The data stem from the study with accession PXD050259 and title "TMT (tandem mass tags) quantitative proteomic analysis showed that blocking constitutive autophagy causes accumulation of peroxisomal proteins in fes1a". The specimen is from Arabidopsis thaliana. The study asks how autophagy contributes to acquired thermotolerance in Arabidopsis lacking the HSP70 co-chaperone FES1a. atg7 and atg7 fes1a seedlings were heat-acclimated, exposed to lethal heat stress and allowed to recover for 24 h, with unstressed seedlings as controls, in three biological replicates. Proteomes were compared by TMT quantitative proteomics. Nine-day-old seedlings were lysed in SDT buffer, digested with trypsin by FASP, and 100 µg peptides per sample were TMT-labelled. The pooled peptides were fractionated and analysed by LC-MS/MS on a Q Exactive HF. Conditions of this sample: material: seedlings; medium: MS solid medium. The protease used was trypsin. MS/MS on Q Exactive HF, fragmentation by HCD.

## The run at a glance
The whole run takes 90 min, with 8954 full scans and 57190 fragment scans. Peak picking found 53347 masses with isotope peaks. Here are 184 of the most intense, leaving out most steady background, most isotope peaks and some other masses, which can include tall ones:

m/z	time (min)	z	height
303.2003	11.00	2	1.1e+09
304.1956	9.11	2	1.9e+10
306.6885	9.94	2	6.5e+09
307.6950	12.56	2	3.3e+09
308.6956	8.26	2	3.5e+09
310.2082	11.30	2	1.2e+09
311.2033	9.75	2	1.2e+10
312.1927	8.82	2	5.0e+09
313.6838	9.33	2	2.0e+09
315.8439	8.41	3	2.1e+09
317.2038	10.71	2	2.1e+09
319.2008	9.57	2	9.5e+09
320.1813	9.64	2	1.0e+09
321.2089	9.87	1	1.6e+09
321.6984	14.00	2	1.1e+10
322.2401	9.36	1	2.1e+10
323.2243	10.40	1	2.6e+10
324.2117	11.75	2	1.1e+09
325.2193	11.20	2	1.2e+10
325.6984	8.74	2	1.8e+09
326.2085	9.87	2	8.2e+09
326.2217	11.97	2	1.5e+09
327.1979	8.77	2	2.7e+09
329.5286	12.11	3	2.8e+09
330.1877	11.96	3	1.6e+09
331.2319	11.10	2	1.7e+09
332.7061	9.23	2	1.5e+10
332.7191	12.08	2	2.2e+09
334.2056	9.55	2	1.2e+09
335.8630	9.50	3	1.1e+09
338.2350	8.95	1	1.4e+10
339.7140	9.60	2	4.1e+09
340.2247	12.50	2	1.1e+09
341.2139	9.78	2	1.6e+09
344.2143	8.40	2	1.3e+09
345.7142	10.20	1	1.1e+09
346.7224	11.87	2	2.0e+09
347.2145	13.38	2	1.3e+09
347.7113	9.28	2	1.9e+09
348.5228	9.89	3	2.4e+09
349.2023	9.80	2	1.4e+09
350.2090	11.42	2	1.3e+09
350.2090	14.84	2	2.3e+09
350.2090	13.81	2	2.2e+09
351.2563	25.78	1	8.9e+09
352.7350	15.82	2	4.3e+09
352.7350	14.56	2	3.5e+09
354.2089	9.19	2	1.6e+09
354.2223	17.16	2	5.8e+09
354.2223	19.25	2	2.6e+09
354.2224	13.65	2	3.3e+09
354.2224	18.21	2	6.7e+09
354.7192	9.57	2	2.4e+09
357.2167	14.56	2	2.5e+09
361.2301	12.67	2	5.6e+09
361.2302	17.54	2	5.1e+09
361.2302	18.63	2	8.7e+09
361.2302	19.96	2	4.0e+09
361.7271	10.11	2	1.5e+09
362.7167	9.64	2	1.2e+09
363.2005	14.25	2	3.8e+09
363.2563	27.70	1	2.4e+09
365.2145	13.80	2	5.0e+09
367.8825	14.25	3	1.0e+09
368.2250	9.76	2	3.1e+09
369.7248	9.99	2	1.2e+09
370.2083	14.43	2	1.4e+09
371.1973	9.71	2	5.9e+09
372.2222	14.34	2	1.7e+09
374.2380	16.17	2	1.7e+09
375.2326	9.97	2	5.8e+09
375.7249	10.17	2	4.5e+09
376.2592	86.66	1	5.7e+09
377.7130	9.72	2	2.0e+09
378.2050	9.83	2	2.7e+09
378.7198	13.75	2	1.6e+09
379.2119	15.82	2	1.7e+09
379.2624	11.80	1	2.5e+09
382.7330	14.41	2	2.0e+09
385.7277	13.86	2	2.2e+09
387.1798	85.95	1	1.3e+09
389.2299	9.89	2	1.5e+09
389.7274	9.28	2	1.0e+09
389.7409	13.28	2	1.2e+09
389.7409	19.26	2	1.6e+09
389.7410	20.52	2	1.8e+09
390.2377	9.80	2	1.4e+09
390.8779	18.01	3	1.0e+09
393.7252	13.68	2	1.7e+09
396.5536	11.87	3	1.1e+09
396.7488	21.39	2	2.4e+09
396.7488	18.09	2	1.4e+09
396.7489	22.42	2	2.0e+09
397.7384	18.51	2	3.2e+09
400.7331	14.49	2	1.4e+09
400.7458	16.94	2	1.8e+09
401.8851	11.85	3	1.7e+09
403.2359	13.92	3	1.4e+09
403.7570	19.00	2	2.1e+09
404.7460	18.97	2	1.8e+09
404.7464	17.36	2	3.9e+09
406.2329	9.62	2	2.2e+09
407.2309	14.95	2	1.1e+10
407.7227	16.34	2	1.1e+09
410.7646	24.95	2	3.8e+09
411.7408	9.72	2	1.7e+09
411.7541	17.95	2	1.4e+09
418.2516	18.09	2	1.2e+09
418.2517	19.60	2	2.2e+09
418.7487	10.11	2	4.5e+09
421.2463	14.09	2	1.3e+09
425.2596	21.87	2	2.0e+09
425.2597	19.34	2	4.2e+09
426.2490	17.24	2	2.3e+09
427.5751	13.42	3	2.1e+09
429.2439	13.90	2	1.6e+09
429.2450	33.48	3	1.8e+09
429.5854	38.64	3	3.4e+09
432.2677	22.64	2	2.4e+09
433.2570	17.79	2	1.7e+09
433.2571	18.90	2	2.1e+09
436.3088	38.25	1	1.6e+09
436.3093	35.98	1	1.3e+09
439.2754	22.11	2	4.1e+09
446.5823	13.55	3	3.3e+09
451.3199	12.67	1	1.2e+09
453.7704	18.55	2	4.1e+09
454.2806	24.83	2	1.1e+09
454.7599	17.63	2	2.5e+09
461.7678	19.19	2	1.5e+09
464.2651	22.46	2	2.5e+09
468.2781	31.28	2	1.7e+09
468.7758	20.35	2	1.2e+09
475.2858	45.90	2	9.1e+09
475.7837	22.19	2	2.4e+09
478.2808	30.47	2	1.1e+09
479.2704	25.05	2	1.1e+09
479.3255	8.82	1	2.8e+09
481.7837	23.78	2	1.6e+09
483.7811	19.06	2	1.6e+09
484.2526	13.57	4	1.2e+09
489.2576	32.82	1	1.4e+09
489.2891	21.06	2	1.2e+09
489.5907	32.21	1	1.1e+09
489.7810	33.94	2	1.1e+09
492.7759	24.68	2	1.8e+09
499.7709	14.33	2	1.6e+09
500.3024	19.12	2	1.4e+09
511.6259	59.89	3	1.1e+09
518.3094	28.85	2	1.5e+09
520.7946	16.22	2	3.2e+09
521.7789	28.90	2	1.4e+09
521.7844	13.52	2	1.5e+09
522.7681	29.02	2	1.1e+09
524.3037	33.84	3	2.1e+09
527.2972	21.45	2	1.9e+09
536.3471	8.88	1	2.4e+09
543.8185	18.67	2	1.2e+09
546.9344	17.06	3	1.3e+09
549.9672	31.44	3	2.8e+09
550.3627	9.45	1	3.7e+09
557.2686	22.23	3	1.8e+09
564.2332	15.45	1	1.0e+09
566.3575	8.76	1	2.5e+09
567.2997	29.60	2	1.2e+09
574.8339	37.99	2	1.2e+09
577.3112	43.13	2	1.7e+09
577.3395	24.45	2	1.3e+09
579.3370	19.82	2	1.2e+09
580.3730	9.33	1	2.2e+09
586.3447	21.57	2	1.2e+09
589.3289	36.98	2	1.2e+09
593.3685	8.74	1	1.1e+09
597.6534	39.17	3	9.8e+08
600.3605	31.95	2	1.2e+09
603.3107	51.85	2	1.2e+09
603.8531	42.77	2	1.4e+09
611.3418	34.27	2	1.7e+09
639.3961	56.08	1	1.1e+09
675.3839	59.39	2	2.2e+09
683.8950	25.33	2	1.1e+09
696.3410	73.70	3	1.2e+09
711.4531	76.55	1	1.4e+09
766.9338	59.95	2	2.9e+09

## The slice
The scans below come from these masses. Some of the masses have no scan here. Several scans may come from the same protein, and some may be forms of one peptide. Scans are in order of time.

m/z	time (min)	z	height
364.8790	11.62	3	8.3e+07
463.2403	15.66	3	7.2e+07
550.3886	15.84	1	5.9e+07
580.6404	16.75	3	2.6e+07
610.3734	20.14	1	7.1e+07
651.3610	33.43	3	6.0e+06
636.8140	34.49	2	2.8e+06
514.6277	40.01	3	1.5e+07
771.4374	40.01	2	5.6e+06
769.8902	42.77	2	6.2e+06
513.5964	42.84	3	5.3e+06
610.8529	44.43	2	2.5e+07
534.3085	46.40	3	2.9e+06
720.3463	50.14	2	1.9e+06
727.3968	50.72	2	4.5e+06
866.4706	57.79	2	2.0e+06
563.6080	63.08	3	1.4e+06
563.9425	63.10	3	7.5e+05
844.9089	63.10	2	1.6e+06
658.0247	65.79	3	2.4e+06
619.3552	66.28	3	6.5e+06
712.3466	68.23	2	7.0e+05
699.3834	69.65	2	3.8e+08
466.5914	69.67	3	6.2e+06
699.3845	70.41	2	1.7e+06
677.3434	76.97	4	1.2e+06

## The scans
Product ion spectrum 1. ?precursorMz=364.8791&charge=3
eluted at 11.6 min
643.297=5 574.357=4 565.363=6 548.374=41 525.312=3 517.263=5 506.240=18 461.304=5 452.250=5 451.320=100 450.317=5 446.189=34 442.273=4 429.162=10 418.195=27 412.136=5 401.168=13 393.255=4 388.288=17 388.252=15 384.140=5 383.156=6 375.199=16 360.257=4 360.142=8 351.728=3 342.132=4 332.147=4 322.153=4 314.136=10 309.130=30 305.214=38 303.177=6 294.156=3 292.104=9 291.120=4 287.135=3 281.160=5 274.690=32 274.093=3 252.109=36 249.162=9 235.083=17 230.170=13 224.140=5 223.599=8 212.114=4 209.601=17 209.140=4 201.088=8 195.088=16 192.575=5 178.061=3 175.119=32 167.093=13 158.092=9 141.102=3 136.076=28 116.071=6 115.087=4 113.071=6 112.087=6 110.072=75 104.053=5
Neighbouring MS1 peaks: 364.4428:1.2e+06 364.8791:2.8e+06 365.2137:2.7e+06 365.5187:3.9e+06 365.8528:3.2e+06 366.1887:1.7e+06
Candidate sequences:
- NHGHVPK[TMTpro] (highly likely, 95%)
From: Nitrate reductase [NADH] 2 (NIA2, P11035)
Peak identities: imm H (110.072), internal HG-28 (167.093), internal HG (195.088), b4^2 (223.599), b2-17 (235.083), b2 (252.109), y2^2 (274.690), b3-18 (291.120), b3-17 (292.104), internal GHV (294.156), tag ion (305.214), b3 (309.130), internal HGH (332.147), a4 (418.195), b4-17 (429.162), b4 (446.189), y1 (451.320), y2 (548.374)

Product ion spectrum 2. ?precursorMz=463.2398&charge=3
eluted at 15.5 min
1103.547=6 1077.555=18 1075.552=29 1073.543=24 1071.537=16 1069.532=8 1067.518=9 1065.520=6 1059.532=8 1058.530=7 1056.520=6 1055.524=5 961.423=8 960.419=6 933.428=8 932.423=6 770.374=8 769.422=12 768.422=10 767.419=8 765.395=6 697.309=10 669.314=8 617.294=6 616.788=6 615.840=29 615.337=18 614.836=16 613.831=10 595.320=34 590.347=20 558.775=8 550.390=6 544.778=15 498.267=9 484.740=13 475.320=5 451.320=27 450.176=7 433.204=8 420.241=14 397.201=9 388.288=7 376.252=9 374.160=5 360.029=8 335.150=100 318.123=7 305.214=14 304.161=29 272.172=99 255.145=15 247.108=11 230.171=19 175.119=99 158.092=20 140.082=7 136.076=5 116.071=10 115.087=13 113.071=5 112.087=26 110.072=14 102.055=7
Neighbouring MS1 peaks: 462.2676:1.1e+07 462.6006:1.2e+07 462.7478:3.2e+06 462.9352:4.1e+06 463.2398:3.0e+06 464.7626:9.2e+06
Candidate sequences:
- [TMTpro]-DC[Carbamidomethyl]GRPPEPR (almost certain, 98%)
From: Protein PLASTID TRANSCRIPTIONALLY ACTIVE 10 (PTAC10, F4JF21)
Peak identities: imm E (102.055), imm R-17 (112.087), y1-17 (158.092), y1 (175.119), y2-17 (255.145), y2 (272.172), tag ion (305.214), internal C[Carbamidomethyl]GR (374.160), b4^2 (397.201), b1 (420.241), y8^2 (484.740), y4 (498.267), b7^2 (558.775), y5 (595.320)

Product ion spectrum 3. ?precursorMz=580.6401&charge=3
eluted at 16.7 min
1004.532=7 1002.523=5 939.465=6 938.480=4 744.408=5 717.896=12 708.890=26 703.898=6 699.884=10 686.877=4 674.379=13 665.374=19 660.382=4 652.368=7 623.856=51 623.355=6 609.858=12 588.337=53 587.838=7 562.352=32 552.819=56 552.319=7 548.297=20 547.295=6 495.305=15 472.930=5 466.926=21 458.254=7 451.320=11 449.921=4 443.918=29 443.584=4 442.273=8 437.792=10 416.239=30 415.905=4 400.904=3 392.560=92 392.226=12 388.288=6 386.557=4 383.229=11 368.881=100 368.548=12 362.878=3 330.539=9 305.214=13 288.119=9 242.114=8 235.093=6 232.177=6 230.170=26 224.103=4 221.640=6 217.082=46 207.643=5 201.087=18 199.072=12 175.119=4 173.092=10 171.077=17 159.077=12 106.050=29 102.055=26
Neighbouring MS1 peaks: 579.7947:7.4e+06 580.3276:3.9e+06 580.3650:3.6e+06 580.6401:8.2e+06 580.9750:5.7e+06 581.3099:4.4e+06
Candidate sequences:
- [TMTpro]-HK[TMTpro]DDAATSAES (almost certain, 99%)
From: Ubiquitin-fold modifier-conjugating enzyme 1 (At1g27530, Q9SXC8)
Peak identities: imm E (102.055), y1 (106.050), y2-18 (217.082), b1^2 (221.640), y2 (235.093), y3-18 (288.119), tag ion (305.214), b2^2 (437.792), b1 (442.273), b3^2 (495.305), b4^2 (552.819), b5^2 (588.337), b6^2 (623.856), b7-18^2 (665.374), b7^2 (674.379), b8-18^2 (708.890), b8^2 (717.896), b9-18^2 (744.408)

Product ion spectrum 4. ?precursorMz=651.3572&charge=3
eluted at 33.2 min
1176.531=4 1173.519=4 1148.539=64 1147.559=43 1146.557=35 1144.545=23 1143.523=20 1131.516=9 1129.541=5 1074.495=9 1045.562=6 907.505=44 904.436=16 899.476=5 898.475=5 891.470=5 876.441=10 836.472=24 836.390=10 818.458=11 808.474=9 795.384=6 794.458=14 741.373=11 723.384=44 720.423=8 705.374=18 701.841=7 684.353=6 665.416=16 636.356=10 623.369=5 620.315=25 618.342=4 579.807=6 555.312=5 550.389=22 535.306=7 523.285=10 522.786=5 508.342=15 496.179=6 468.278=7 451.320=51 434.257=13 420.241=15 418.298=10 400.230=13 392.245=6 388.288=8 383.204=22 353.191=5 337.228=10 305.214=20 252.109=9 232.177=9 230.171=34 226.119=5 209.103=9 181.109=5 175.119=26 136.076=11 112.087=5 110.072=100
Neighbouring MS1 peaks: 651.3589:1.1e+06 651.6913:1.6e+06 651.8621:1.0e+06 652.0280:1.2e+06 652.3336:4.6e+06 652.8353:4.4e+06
Candidate sequences:
- [TMTpro]-ETTSIAHNEDVK[TMTpro] (almost certain, 99%)
From: AP3-complex subunit beta-A (AP3BA, Q9M2T1)
Peak identities: imm H (110.072), internal AH-28 (181.109), internal AH (209.103), internal HN (252.109), tag ion (305.214), b1 (434.257), y1 (451.320), internal HNED (496.179), b7^2 (522.786), y6^2 (523.285), b2 (535.306), y2 (550.389), b8^2 (579.807), b3-18 (618.342), b3 (636.356), y3 (665.416), b10^2 (701.841), b4-18 (705.374), b4 (723.384), y4 (794.458), a5 (808.474), b5-18 (818.458), b5 (836.472), y5-17 (891.470), b6 (907.505), y6 (1045.562)

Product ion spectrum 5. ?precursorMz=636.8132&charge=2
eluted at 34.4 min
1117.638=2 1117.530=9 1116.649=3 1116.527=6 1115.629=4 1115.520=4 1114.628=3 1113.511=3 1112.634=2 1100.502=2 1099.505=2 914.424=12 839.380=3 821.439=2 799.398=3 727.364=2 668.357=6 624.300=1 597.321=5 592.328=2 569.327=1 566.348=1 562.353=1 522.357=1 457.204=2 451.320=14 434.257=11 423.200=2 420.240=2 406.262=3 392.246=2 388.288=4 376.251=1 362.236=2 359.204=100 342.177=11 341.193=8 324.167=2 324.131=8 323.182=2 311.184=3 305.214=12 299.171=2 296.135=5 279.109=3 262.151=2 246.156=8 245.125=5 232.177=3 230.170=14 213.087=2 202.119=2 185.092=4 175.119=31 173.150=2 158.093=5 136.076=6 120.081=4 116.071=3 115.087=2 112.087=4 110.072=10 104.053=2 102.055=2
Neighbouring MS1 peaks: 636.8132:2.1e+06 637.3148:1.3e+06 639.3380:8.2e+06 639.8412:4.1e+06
Candidate sequences:
- [TMTpro]-EYAMDPSR (almost certain, 99%)
From: Nitrate reductase [NADH] 2 (NIA2, P11035)
Peak identities: imm E (102.055), imm M (104.053), imm R-17 (112.087), imm Y (136.076), y1-17 (158.093), y1 (175.119), internal PS (185.092), internal DP (213.087), y2-17 (245.125), y2 (262.151), tag ion (305.214), y3-18 (341.193), y3-17 (342.177), y3 (359.204), a1 (406.262), b1 (434.257), y4-17 (457.204), a2 (569.327), b2 (597.321), b3 (668.357), b4 (799.398), y7 (839.380), b5 (914.424)

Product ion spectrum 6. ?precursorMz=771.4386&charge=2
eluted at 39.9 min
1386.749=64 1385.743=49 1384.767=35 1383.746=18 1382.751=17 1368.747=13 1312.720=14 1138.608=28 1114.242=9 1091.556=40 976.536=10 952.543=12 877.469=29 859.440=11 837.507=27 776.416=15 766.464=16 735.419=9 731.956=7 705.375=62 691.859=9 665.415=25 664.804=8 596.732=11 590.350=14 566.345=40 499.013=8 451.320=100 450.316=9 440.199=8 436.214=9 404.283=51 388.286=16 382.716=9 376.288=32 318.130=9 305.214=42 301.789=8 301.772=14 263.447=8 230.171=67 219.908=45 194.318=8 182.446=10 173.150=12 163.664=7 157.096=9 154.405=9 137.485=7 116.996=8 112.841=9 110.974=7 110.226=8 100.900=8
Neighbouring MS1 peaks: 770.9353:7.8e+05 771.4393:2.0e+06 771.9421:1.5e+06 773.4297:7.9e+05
Candidate sequences:
- [TMTpro]-VGEDATVDK[TMTpro] (almost certain, 99%)
From: Protein PLASTID TRANSCRIPTIONALLY ACTIVE 10 (PTAC10, F4JF21)
Peak identities: tag ion (305.214), a1 (376.288), b1 (404.283), y1 (451.320), y2 (566.345), b3 (590.350), y3 (665.415), b4 (705.375), y4 (766.464), b5 (776.416), y5 (837.507), b6-18 (859.440), b6 (877.469), y6 (952.543), b7 (976.536), b8 (1091.556), y8 (1138.608)

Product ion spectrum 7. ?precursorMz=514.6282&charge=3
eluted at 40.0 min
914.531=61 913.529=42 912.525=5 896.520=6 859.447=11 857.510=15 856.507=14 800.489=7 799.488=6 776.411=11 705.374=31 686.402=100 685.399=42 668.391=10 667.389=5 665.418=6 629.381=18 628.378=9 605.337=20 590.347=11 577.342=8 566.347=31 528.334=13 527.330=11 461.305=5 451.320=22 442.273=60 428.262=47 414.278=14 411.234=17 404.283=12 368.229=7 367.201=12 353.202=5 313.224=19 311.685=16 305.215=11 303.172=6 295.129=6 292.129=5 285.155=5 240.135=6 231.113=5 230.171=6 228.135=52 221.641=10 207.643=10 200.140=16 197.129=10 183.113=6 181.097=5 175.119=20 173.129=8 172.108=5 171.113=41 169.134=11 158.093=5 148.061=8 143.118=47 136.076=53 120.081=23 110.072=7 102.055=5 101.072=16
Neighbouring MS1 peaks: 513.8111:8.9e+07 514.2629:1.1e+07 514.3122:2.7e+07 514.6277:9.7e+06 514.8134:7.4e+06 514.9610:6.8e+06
Same neutral mass as scan 6, at another charge and at about the same time. The peaks in common include that scan's b1, b3, b4, b5, y1, y2 and y3.
Candidate sequences:
- [TMTpro]-VGEDATVDK[TMTpro] (highly likely, 90%)
From: Protein PLASTID TRANSCRIPTIONALLY ACTIVE 10 (PTAC10, F4JF21)
Peak identities: imm E (102.055), tag ion (305.215), b1 (404.283), y1 (451.320), b2 (461.305), y2 (566.347), b3 (590.347), y3 (665.418), b4 (705.374), b5 (776.411), b6-18 (859.447)

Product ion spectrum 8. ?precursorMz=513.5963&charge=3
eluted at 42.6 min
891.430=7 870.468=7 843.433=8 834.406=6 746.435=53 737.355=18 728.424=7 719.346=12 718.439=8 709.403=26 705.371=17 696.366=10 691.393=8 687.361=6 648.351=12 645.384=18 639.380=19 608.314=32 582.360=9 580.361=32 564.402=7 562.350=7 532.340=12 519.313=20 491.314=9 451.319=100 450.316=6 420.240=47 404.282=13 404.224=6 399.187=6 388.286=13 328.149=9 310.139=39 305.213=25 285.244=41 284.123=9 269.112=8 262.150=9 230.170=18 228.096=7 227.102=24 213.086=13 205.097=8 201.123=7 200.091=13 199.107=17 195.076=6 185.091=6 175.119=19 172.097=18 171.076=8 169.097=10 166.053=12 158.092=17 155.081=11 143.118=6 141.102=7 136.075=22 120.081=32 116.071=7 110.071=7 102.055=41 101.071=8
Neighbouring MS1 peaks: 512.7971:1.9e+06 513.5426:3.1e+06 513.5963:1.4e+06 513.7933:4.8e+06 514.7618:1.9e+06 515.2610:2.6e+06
Candidate sequences:
- [TMTpro]-DVEGPEGFQTR (almost certain, 99%)
From: Aquaporin PIP2-2 (PIP2-2, P43287)
Peak identities: imm Q (101.071), imm E (102.055), imm F (120.081), y1-17 (158.092), y1 (175.119), internal EGP (284.123), tag ion (305.213), y3 (404.224), b1 (420.240), a2 (491.314), b2 (519.313), y5 (608.314), b3 (648.351), b4-18 (687.361), b4 (705.371), y6-18 (719.346), y6 (737.355), y7 (834.406), y8 (891.430)

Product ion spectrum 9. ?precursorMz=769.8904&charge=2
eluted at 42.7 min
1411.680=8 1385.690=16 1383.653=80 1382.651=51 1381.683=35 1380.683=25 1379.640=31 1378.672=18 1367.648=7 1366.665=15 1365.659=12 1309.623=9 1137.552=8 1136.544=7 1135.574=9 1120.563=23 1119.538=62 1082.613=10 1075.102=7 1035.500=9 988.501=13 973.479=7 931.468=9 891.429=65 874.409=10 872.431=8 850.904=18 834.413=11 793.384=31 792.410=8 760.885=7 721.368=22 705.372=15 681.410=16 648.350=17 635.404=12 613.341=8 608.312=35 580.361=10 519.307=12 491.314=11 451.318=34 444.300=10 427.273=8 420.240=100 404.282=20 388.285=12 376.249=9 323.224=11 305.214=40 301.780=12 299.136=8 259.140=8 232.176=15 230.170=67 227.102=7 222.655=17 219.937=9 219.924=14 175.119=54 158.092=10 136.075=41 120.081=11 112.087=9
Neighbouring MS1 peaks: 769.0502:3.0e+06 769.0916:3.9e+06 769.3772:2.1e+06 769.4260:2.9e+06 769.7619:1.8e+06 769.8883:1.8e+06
The same neutral mass as scan 8, at another charge and at about the same time. Shared peaks include scan 8's b1, b2, b3, b4, y1, y5, y7 and y8.
Candidate sequences:
- [TMTpro]-DVEGPEGFQTR (almost certain, 99%)
From: Aquaporin PIP2-2 (PIP2-2, P43287)
Peak identities: imm R-17 (112.087), imm F (120.081), y1-17 (158.092), y1 (175.119), y2-17 (259.140), tag ion (305.214), b1 (420.240), a2 (491.314), b2 (519.307), y5 (608.312), b3 (648.350), b4 (705.372), p-18^2 (760.885), y7 (834.413), y8-17 (874.409), y8 (891.429), b6 (931.468), y10 (1119.538)

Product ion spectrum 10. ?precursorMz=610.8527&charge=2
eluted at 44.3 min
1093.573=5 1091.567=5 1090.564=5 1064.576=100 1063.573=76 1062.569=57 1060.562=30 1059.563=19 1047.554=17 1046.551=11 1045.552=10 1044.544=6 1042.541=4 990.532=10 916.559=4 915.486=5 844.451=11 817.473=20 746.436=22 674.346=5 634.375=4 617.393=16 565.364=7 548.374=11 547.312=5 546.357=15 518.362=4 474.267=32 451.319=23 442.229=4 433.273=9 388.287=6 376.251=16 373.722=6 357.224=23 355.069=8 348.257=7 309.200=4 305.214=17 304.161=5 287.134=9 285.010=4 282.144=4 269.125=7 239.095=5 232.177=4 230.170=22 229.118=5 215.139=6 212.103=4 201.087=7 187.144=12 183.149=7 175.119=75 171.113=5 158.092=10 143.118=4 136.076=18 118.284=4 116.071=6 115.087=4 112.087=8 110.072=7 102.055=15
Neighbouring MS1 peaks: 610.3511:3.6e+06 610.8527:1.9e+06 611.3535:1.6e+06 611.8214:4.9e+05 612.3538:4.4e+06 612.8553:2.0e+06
Candidate sequences:
- [TMTpro]-AGLAEAVER selected as M+1 (almost certain, 99%)
From: Ubiquitin-activating enzyme E1 2 (UBA2, P92974)
Peak identities: imm E (102.055), imm R-17 (112.087), y1-17 (158.092), y1 (175.119), y2-17 (287.134), y2 (304.161), tag ion (305.214), a1 (348.257), b1 (376.251), b2 (433.273), y4 (474.267), a3 (518.362), b3 (546.357), b4 (617.393), y6 (674.346), b5 (746.436), b6 (817.473), y8 (844.451)

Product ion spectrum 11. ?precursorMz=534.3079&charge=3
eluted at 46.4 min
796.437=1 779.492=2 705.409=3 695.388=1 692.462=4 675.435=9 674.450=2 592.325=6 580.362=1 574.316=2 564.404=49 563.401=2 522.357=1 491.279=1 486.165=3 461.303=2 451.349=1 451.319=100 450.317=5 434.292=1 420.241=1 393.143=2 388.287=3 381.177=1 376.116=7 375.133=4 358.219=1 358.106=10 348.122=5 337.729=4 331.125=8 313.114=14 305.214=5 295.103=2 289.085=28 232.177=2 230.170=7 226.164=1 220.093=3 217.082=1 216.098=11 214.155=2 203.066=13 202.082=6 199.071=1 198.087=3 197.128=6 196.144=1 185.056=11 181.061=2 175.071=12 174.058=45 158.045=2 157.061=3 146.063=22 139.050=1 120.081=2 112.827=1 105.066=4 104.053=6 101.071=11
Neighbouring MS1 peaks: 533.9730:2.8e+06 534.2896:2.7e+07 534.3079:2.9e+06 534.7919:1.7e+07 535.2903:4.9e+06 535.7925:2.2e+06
Candidate sequences:
- [TMTpro]-DATIVTDEK[TMTpro] selected as M+1 (almost certain, 99%)
From: Ubiquitin-activating enzyme E1 2 (UBA2, P92974)
Peak identities: y1^2 (226.164), tag ion (305.214), b1 (420.241), y1-17 (434.292), y1 (451.319), b2 (491.279), b3-18 (574.316), y2 (580.362), b3 (592.325), y3 (695.388), b4 (705.409), y4 (796.437)

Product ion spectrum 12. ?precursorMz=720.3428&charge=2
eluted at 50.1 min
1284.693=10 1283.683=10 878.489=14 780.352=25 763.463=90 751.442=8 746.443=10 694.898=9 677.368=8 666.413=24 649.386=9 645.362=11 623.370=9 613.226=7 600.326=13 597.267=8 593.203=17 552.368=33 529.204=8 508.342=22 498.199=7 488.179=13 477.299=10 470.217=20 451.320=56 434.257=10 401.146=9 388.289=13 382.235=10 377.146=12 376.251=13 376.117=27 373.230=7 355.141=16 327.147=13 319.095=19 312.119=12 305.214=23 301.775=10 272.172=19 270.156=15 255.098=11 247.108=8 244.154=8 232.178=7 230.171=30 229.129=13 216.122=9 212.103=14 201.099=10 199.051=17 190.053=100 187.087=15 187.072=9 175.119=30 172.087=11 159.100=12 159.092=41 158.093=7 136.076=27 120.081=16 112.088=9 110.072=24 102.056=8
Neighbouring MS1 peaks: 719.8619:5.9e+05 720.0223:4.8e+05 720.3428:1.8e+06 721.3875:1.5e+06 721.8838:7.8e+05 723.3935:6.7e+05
Candidate sequences:
- [Acetyl]-M[Oxidation]EGWDPNTK[TMTpro] (almost certain, 99%)
From: Ubiquitin-fold modifier-conjugating enzyme 1 (At1g27530, Q9SXC8)
Peak identities: imm E (102.056), imm W (159.092), b1 (190.053), b2-64 (255.098), tag ion (305.214), b3-64 (312.119), b2 (319.095), y4-18^2 (373.230), b3 (376.117), y4^2 (382.235), y1 (451.320), internal EGWD (488.179), b4-64 (498.199), y2 (552.368), b5-64 (613.226), y3-17 (649.386), y3 (666.413), y4-17 (746.443), y4 (763.463), y5 (878.489)

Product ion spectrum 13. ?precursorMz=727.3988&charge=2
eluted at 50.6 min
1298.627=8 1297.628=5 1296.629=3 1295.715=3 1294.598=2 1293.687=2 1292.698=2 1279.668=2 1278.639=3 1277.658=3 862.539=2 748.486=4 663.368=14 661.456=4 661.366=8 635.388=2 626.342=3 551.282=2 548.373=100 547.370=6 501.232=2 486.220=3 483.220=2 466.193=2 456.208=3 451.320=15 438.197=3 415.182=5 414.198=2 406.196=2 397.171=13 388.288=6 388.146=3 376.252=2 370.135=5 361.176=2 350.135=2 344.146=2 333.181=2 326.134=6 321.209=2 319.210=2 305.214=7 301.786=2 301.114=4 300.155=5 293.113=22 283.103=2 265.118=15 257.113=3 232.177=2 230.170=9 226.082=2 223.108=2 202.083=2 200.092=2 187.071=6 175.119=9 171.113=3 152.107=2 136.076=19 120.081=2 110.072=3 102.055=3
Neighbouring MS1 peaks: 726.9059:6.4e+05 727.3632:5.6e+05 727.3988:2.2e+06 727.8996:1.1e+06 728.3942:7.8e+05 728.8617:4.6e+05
Candidate sequences:
- YEIGENSIPK[TMTpro] (almost certain, 99%)
From: Glutamate decarboxylase 2 (GAD2, Q42472)
Peak identities: imm E (102.055), imm Y (136.076), internal IG (171.113), internal GE (187.071), internal NS (202.083), a2 (265.118), internal GEN-18 (283.103), b2 (293.113), internal EIG (300.155), internal GEN (301.114), tag ion (305.214), internal GENS (388.146), b3 (406.196), internal IGEN (414.198), y1 (451.320), y2 (548.373), y3 (661.456), y4 (748.486)

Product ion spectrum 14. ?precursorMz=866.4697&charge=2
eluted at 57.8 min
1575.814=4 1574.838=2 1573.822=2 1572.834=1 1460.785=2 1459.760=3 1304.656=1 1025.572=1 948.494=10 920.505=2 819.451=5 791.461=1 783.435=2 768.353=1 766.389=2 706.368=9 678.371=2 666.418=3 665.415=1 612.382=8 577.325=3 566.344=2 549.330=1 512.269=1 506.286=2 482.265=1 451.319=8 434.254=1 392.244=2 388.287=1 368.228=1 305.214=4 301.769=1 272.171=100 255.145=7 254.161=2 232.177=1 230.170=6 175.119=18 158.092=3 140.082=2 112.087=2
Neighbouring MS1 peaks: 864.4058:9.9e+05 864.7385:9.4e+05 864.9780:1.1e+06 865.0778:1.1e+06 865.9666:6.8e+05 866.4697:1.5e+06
Candidate sequences:
- [TMTpro]-SNAELEPSVLDPR selected as M+1 (almost certain, 99%)
From: Nitrate reductase [NADH] 2 (NIA2, P11035)
Peak identities: imm R-17 (112.087), y1-17 (158.092), y1 (175.119), y2-18 (254.161), y2-17 (255.145), y2 (272.171), tag ion (305.214), b1 (392.244), b2 (506.286), internal PSVLD (512.269), a3 (549.330), b3 (577.325), a4 (678.371), b4 (706.368), y7 (783.435), a5 (791.461), b5 (819.451), a6 (920.505), b6 (948.494), b11 (1459.760)

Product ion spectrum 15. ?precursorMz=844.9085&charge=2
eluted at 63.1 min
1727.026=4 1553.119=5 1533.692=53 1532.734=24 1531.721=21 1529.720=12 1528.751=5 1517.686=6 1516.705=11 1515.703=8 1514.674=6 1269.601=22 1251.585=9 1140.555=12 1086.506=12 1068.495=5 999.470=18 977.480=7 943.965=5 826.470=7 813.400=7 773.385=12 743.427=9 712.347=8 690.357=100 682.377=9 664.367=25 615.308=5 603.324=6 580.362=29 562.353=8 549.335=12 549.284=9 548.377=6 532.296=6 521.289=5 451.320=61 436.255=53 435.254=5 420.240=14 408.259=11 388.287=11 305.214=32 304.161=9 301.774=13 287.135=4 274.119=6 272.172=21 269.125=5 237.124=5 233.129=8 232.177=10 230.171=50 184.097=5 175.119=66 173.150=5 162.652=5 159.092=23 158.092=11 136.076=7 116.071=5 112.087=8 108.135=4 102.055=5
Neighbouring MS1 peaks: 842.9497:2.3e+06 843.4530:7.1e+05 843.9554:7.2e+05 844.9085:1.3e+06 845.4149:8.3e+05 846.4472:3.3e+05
Candidate sequences:
- [TMTpro]-DEYTADSWIER (almost certain, 99%)
From: Nitrate reductase [NADH] 2 (NIA2, P11035)
Peak identities: imm E (102.055), imm R-17 (112.087), imm Y (136.076), y1-17 (158.092), imm W (159.092), y1 (175.119), y2-17 (287.135), y2 (304.161), tag ion (305.214), b1 (420.240), a2 (521.289), b2 (549.284), y4 (603.324), y5 (690.357), b3 (712.347), b4 (813.400), y8 (977.480), b6 (999.470), b7-18 (1068.495), b7 (1086.506), y9 (1140.555), y10-18 (1251.585), b10 (1514.674)

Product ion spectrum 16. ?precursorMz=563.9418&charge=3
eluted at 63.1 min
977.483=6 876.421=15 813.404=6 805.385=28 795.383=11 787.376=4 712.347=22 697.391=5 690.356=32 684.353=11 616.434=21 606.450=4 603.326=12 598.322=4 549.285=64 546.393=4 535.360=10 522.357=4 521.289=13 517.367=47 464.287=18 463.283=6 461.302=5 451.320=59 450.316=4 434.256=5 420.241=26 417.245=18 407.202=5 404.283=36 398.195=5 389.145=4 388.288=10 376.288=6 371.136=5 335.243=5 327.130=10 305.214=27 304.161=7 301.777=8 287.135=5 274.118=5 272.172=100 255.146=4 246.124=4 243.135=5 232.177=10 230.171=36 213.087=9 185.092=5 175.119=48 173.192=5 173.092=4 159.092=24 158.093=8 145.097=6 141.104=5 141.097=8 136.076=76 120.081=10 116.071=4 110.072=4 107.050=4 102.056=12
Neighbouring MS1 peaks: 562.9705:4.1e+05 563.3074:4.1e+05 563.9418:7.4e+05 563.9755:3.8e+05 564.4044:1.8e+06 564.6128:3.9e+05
Candidate sequences:
- [TMTpro]-DEYTADSWIER selected as M+1 (almost certain, 99%)
From: Nitrate reductase [NADH] 2 (NIA2, P11035)
Peak identities: imm E (102.056), imm Y (136.076), internal TA-28 (145.097), y1-17 (158.093), imm W (159.092), internal TA (173.092), y1 (175.119), internal IE (243.135), internal SW-28 (246.124), internal SW (274.118), y2-17 (287.135), y2 (304.161), tag ion (305.214), internal DSW-18 (371.136), internal DSW (389.145), y3 (417.245), b1 (420.241), a2 (521.289), b2 (549.285), y4 (603.326), a3 (684.353), y5 (690.356), b3 (712.347), y6-18 (787.376), b4-18 (795.383), y6 (805.385), b4 (813.404), y7 (876.421)

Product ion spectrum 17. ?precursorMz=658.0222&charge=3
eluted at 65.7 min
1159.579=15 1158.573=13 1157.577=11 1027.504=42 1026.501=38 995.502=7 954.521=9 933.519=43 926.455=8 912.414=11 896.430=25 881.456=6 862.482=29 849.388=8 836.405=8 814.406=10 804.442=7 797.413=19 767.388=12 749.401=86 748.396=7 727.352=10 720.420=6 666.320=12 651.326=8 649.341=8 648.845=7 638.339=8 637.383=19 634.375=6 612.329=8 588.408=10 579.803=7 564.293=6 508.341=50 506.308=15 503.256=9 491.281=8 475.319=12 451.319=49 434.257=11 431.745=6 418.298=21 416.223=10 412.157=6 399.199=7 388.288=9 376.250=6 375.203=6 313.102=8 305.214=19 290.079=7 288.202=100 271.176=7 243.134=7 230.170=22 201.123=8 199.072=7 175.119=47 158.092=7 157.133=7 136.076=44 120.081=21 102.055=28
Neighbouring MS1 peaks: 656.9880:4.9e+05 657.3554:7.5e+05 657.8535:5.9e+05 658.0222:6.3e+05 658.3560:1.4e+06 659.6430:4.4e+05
Candidate sequences:
- [TMTpro]-ISEDIALEC[Carbamidomethyl]EGK[TMTpro] (almost certain, 99%)
From: Photosystem I reaction center subunit N, chloroplastic (PSAN, P49107)
Peak identities: imm E (102.055), tag ion (305.214), b1 (418.298), y1 (451.319), y2 (508.341), y8^2 (612.329), b3 (634.375), y3 (637.383), b4 (749.401), y4 (797.413), b5 (862.482), y5 (926.455), b6 (933.519)

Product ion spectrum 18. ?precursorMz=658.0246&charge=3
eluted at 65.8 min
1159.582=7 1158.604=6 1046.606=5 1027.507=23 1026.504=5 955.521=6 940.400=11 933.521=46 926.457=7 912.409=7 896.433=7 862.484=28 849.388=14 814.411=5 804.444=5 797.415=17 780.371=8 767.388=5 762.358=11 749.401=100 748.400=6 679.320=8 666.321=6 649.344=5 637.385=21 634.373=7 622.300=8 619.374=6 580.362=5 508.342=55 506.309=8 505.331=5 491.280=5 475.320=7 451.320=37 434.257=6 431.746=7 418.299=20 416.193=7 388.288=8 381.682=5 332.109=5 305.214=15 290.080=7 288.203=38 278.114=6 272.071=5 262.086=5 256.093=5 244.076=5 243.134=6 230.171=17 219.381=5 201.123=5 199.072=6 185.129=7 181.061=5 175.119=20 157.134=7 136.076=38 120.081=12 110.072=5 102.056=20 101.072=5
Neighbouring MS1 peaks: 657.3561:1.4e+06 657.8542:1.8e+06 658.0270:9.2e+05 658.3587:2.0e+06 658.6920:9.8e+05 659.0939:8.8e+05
The same precursor as scan 17 and at about the same time. The peaks in common include that scan's b4, b5, b6, y1, y2, y3, y4 and y5.
Candidate sequences:
- [TMTpro]-ISEDIALEC[Carbamidomethyl]EGK[TMTpro] (almost certain, 99%)
From: Photosystem I reaction center subunit N, chloroplastic (PSAN, P49107)
Peak identities: imm E (102.056), internal IA-28 (157.134), internal IA (185.129), internal LE (243.134), internal EC[Carbamidomethyl]-28 (262.086), internal EC[Carbamidomethyl]-18 (272.071), internal EC[Carbamidomethyl] (290.080), tag ion (305.214), internal SED (332.109), b1 (418.299), y1 (451.320), b2 (505.331), y2 (508.342), y3-18 (619.374), b3 (634.373), y3 (637.385), b4 (749.401), y4 (797.415), b5 (862.484), y5 (926.457), b6 (933.521), b7 (1046.606)

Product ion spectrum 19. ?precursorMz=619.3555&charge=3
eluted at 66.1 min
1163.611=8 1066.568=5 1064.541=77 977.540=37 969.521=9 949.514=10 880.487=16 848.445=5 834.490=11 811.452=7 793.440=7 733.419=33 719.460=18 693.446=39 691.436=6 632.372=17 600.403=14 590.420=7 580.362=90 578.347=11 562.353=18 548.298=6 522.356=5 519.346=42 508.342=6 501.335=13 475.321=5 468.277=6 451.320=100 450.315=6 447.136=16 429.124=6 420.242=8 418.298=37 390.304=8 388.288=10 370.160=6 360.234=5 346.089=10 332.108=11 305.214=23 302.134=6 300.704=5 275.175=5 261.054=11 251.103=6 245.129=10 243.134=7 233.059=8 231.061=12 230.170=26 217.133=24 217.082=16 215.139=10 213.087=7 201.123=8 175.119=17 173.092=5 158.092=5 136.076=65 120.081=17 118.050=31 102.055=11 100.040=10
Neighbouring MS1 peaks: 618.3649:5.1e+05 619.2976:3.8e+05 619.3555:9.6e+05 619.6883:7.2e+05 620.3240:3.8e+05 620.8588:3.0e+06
Candidate sequences:
- [TMTpro]-LTVTDDDVIEK[TMTpro] (almost certain, 99%)
From: Ubiquitin-activating enzyme E1 2 (UBA2, P92974)
Peak identities: imm E (102.055), internal TV (201.123), internal IE-28 (215.139), internal TD (217.082), internal DD (231.061), internal IE (243.134), tag ion (305.214), internal TDD (332.108), internal DDD (346.089), a1 (390.304), b1 (418.298), internal TDDD (447.136), y1 (451.320), b2-18 (501.335), b2 (519.346), y2-18 (562.353), y2 (580.362), a3 (590.420), b3-18 (600.403), y3 (693.446), b4 (719.460), b5 (834.490), b6 (949.514), b7 (1064.541), b8 (1163.611)

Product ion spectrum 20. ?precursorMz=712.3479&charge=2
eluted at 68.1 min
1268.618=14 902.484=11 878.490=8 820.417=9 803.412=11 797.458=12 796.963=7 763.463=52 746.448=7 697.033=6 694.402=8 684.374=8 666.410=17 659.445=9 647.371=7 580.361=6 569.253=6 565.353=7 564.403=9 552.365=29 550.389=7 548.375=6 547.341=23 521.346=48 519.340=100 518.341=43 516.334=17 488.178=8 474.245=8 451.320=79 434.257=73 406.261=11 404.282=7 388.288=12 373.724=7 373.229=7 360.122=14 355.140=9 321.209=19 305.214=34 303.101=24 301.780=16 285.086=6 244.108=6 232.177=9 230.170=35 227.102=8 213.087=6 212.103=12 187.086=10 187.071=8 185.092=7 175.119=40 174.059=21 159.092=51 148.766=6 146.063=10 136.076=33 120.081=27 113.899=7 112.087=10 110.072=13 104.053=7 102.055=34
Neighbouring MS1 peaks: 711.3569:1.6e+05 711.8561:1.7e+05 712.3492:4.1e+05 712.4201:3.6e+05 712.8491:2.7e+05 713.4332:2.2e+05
Relative to scan 12, this peptide measures about 15.99 Da lighter. The peaks in common include that scan's y1, y2, y3, y4 and y5. Moved by the same mass: scan 12's b1 to 174.059, b2 to 303.101, b3 to 360.122.
Candidate sequences:
- [Acetyl]-MEGWDPNTK[TMTpro] (almost certain, 99%)
From: Ubiquitin-fold modifier-conjugating enzyme 1 (At1g27530, Q9SXC8)
Peak identities: imm E (102.055), imm M (104.053), a1 (146.063), imm W (159.092), b1 (174.059), b2 (303.101), tag ion (305.214), b3 (360.122), y4-18^2 (373.229), y4-17^2 (373.724), y1 (451.320), internal EGWD (488.178), y2 (552.365), y3 (666.410), y4 (763.463), y5 (878.490)

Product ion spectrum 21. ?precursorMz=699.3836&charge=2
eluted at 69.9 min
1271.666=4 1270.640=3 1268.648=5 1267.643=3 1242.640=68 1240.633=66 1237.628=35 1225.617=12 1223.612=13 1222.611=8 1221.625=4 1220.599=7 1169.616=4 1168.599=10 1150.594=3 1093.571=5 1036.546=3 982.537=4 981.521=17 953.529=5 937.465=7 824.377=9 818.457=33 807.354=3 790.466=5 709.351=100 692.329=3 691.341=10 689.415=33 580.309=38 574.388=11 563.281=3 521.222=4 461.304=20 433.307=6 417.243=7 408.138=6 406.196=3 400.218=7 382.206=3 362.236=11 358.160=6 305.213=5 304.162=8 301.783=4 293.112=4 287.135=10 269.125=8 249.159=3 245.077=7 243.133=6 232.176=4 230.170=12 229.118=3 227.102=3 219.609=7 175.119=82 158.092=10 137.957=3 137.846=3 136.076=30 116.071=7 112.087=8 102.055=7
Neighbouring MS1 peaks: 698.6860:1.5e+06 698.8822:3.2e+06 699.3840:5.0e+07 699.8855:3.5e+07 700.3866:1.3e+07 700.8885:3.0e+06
Candidate sequences:
- [TMTpro]-GVIDEYLER (almost certain, 99%)
From: Photosystem I reaction center subunit N, chloroplastic (PSAN, P49107)
Peak identities: imm E (102.055), imm R-17 (112.087), imm Y (136.076), y1-17 (158.092), y1 (175.119), internal ID (229.118), internal LE (243.133), internal DE (245.077), y2-17 (287.135), internal EY (293.112), y2 (304.162), tag ion (305.213), internal IDE (358.160), b1 (362.236), y3-17 (400.218), internal EYL (406.196), internal DEY (408.138), y3 (417.243), a2 (433.307), b2 (461.304), internal IDEY (521.222), y4-17 (563.281), b3 (574.388), y4 (580.309), b4 (689.415), y5-18 (691.341), y5-17 (692.329), y5 (709.351), a5 (790.466), y6-17 (807.354), b5 (818.457), y6 (824.377), y7 (937.465), a6 (953.529), b6 (981.521)

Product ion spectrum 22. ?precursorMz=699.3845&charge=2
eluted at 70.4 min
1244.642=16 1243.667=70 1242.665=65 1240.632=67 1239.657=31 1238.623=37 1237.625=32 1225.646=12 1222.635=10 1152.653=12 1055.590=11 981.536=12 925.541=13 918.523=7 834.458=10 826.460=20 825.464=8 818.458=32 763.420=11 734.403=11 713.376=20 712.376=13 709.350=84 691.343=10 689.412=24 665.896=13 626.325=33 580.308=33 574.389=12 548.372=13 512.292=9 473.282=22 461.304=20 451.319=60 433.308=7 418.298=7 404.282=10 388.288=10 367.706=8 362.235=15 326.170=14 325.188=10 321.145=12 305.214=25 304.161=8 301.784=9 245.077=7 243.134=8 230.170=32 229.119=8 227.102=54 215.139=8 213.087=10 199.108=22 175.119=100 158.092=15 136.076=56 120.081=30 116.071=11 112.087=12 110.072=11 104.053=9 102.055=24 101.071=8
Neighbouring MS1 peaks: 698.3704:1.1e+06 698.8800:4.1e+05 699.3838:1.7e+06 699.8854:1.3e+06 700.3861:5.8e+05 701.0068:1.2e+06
The same precursor as scan 21. Recurring here: that scan's b2, b3, b4, b5, y1, y2, y4 and y5.
Candidate sequences:
- [TMTpro]-GVIDEYLER (almost certain, 99%)
From: Photosystem I reaction center subunit N, chloroplastic (PSAN, P49107)
Peak identities: imm E (102.055), imm R-17 (112.087), imm Y (136.076), y1-17 (158.092), y1 (175.119), y2 (304.161), tag ion (305.214), b1 (362.235), a2 (433.308), b2 (461.304), b3 (574.389), y4 (580.308), b4 (689.412), y5-18 (691.343), y5 (709.350), b5 (818.458)

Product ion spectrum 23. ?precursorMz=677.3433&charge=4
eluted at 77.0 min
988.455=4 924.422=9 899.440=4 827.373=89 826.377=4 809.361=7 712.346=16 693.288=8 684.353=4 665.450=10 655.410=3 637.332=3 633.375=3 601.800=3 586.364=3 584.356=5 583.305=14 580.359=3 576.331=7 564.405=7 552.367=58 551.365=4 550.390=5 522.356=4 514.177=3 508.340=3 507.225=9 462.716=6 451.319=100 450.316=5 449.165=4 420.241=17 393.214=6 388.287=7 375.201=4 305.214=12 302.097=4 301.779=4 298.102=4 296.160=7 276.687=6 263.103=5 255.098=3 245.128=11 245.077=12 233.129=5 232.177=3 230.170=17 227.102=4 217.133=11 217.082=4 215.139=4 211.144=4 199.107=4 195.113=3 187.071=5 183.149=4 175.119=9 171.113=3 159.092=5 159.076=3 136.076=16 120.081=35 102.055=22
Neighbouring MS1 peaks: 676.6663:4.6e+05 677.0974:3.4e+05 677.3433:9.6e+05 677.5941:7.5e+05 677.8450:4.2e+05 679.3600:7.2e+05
Candidate sequences:
- [TMTpro]-DYEDPPPTPFFDADELTK[TMTpro] selected as M+1 (highly likely, 90%)
From: Aquaporin PIP2-2 (PIP2-2, P43287)
Peak identities: imm E (102.055), imm F (120.081), imm Y (136.076), internal DA-28 (159.076), internal PT-28 (171.113), internal DA (187.071), internal PP (195.113), internal PT (199.107), internal LT (215.139), internal ED-28 (217.082), internal PF-28 (217.133), internal ED (245.077), internal PF (245.128), internal FD (263.103), y2^2 (276.687), internal PPT (296.160), internal DAD (302.097), tag ion (305.214), internal PPPT (393.214), b1 (420.241), internal FDAD (449.165), y1 (451.319), internal PFFD (507.225), y2 (552.367), b2 (583.305), internal PPPTPF (637.332), y3 (665.450), a3 (684.353), internal PFFDAD (693.288), b3 (712.346), b4-18 (809.361), b4 (827.373), b5 (924.422)

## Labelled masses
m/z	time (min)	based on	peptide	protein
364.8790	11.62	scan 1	NHGHVPK[TMTpro]	NIA2
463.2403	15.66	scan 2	[TMTpro]-DC[Carbamidomethyl]GRPPEPR	PTAC10
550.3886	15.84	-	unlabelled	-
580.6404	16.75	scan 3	[TMTpro]-HK[TMTpro]DDAATSAES	At1g27530
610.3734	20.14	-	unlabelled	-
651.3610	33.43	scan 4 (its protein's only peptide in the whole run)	[TMTpro]-ETTSIAHNEDVK[TMTpro]	AP3BA (rests on one peptide)
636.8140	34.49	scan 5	[TMTpro]-EYAMDPSR	NIA2
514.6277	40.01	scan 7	[TMTpro]-VGEDATVDK[TMTpro]	PTAC10
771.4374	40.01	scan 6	[TMTpro]-VGEDATVDK[TMTpro]	PTAC10
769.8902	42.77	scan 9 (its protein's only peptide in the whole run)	[TMTpro]-DVEGPEGFQTR	PIP2-2 (rests on one peptide)
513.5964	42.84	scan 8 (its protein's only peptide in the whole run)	[TMTpro]-DVEGPEGFQTR	PIP2-2 (rests on one peptide)
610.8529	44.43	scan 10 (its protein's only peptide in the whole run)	[TMTpro]-AGLAEAVER selected as M+1	UBA2 (rests on one peptide)
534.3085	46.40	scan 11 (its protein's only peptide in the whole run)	[TMTpro]-DATIVTDEK[TMTpro] selected as M+1	UBA2 (rests on one peptide)
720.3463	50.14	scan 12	[Acetyl]-M[Oxidation]EGWDPNTK[TMTpro]	At1g27530
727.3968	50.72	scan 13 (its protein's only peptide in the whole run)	YEIGENSIPK[TMTpro]	GAD2 (rests on one peptide)
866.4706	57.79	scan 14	[TMTpro]-SNAELEPSVLDPR selected as M+1	NIA2
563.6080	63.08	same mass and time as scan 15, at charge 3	[TMTpro]-DEYTADSWIER	NIA2
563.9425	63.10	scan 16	[TMTpro]-DEYTADSWIER selected as M+1	NIA2
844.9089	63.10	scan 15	[TMTpro]-DEYTADSWIER	NIA2
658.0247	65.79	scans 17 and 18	[TMTpro]-ISEDIALEC[Carbamidomethyl]EGK[TMTpro]	PSAN
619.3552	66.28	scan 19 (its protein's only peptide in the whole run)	[TMTpro]-LTVTDDDVIEK[TMTpro]	UBA2 (rests on one peptide)
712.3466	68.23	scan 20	[Acetyl]-MEGWDPNTK[TMTpro]	At1g27530
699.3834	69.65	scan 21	[TMTpro]-GVIDEYLER	PSAN
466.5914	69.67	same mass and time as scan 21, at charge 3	[TMTpro]-GVIDEYLER	PSAN
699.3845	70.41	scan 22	[TMTpro]-GVIDEYLER	PSAN
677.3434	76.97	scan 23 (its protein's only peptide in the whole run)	[TMTpro]-DYEDPPPTPFFDADELTK[TMTpro] selected as M+1	PIP2-2 (rests on one peptide)

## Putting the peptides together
- Scans 1, 5, 14, 15 and 16: 4 peptides of Nitrate reductase [NADH] 2 (NIA2, P11035). These scans cover residues 84-107, 145-151 and 270-277 of its 917 residues.
- Scans 2, 6 and 7: 2 peptides of Protein PLASTID TRANSCRIPTIONALLY ACTIVE 10 (PTAC10, F4JF21). These scans cover residues 205-213 and 374-382 of its 668 residues.
- Scans 3, 12 and 20: 2 peptides of Ubiquitin-fold modifier-conjugating enzyme 1 (At1g27530, Q9SXC8). These scans cover residues 1-9 and 164-174 of its 174 residues.
- Scans 8, 9 and 23: 2 peptides of Aquaporin PIP2-2 (PIP2-2, P43287). These scans cover residues 4-32 of its 285 residues.
- Scans 10, 11 and 19: 3 peptides of Ubiquitin-activating enzyme E1 2 (UBA2, P92974). These scans cover residues 521-531, 810-818 and 829-837 of its 1077 residues.
- Scans 17, 18, 21 and 22: 2 peptides of Photosystem I reaction center subunit N, chloroplastic (PSAN, P49107). These scans cover residues 87-95 and 147-158 of its 171 residues.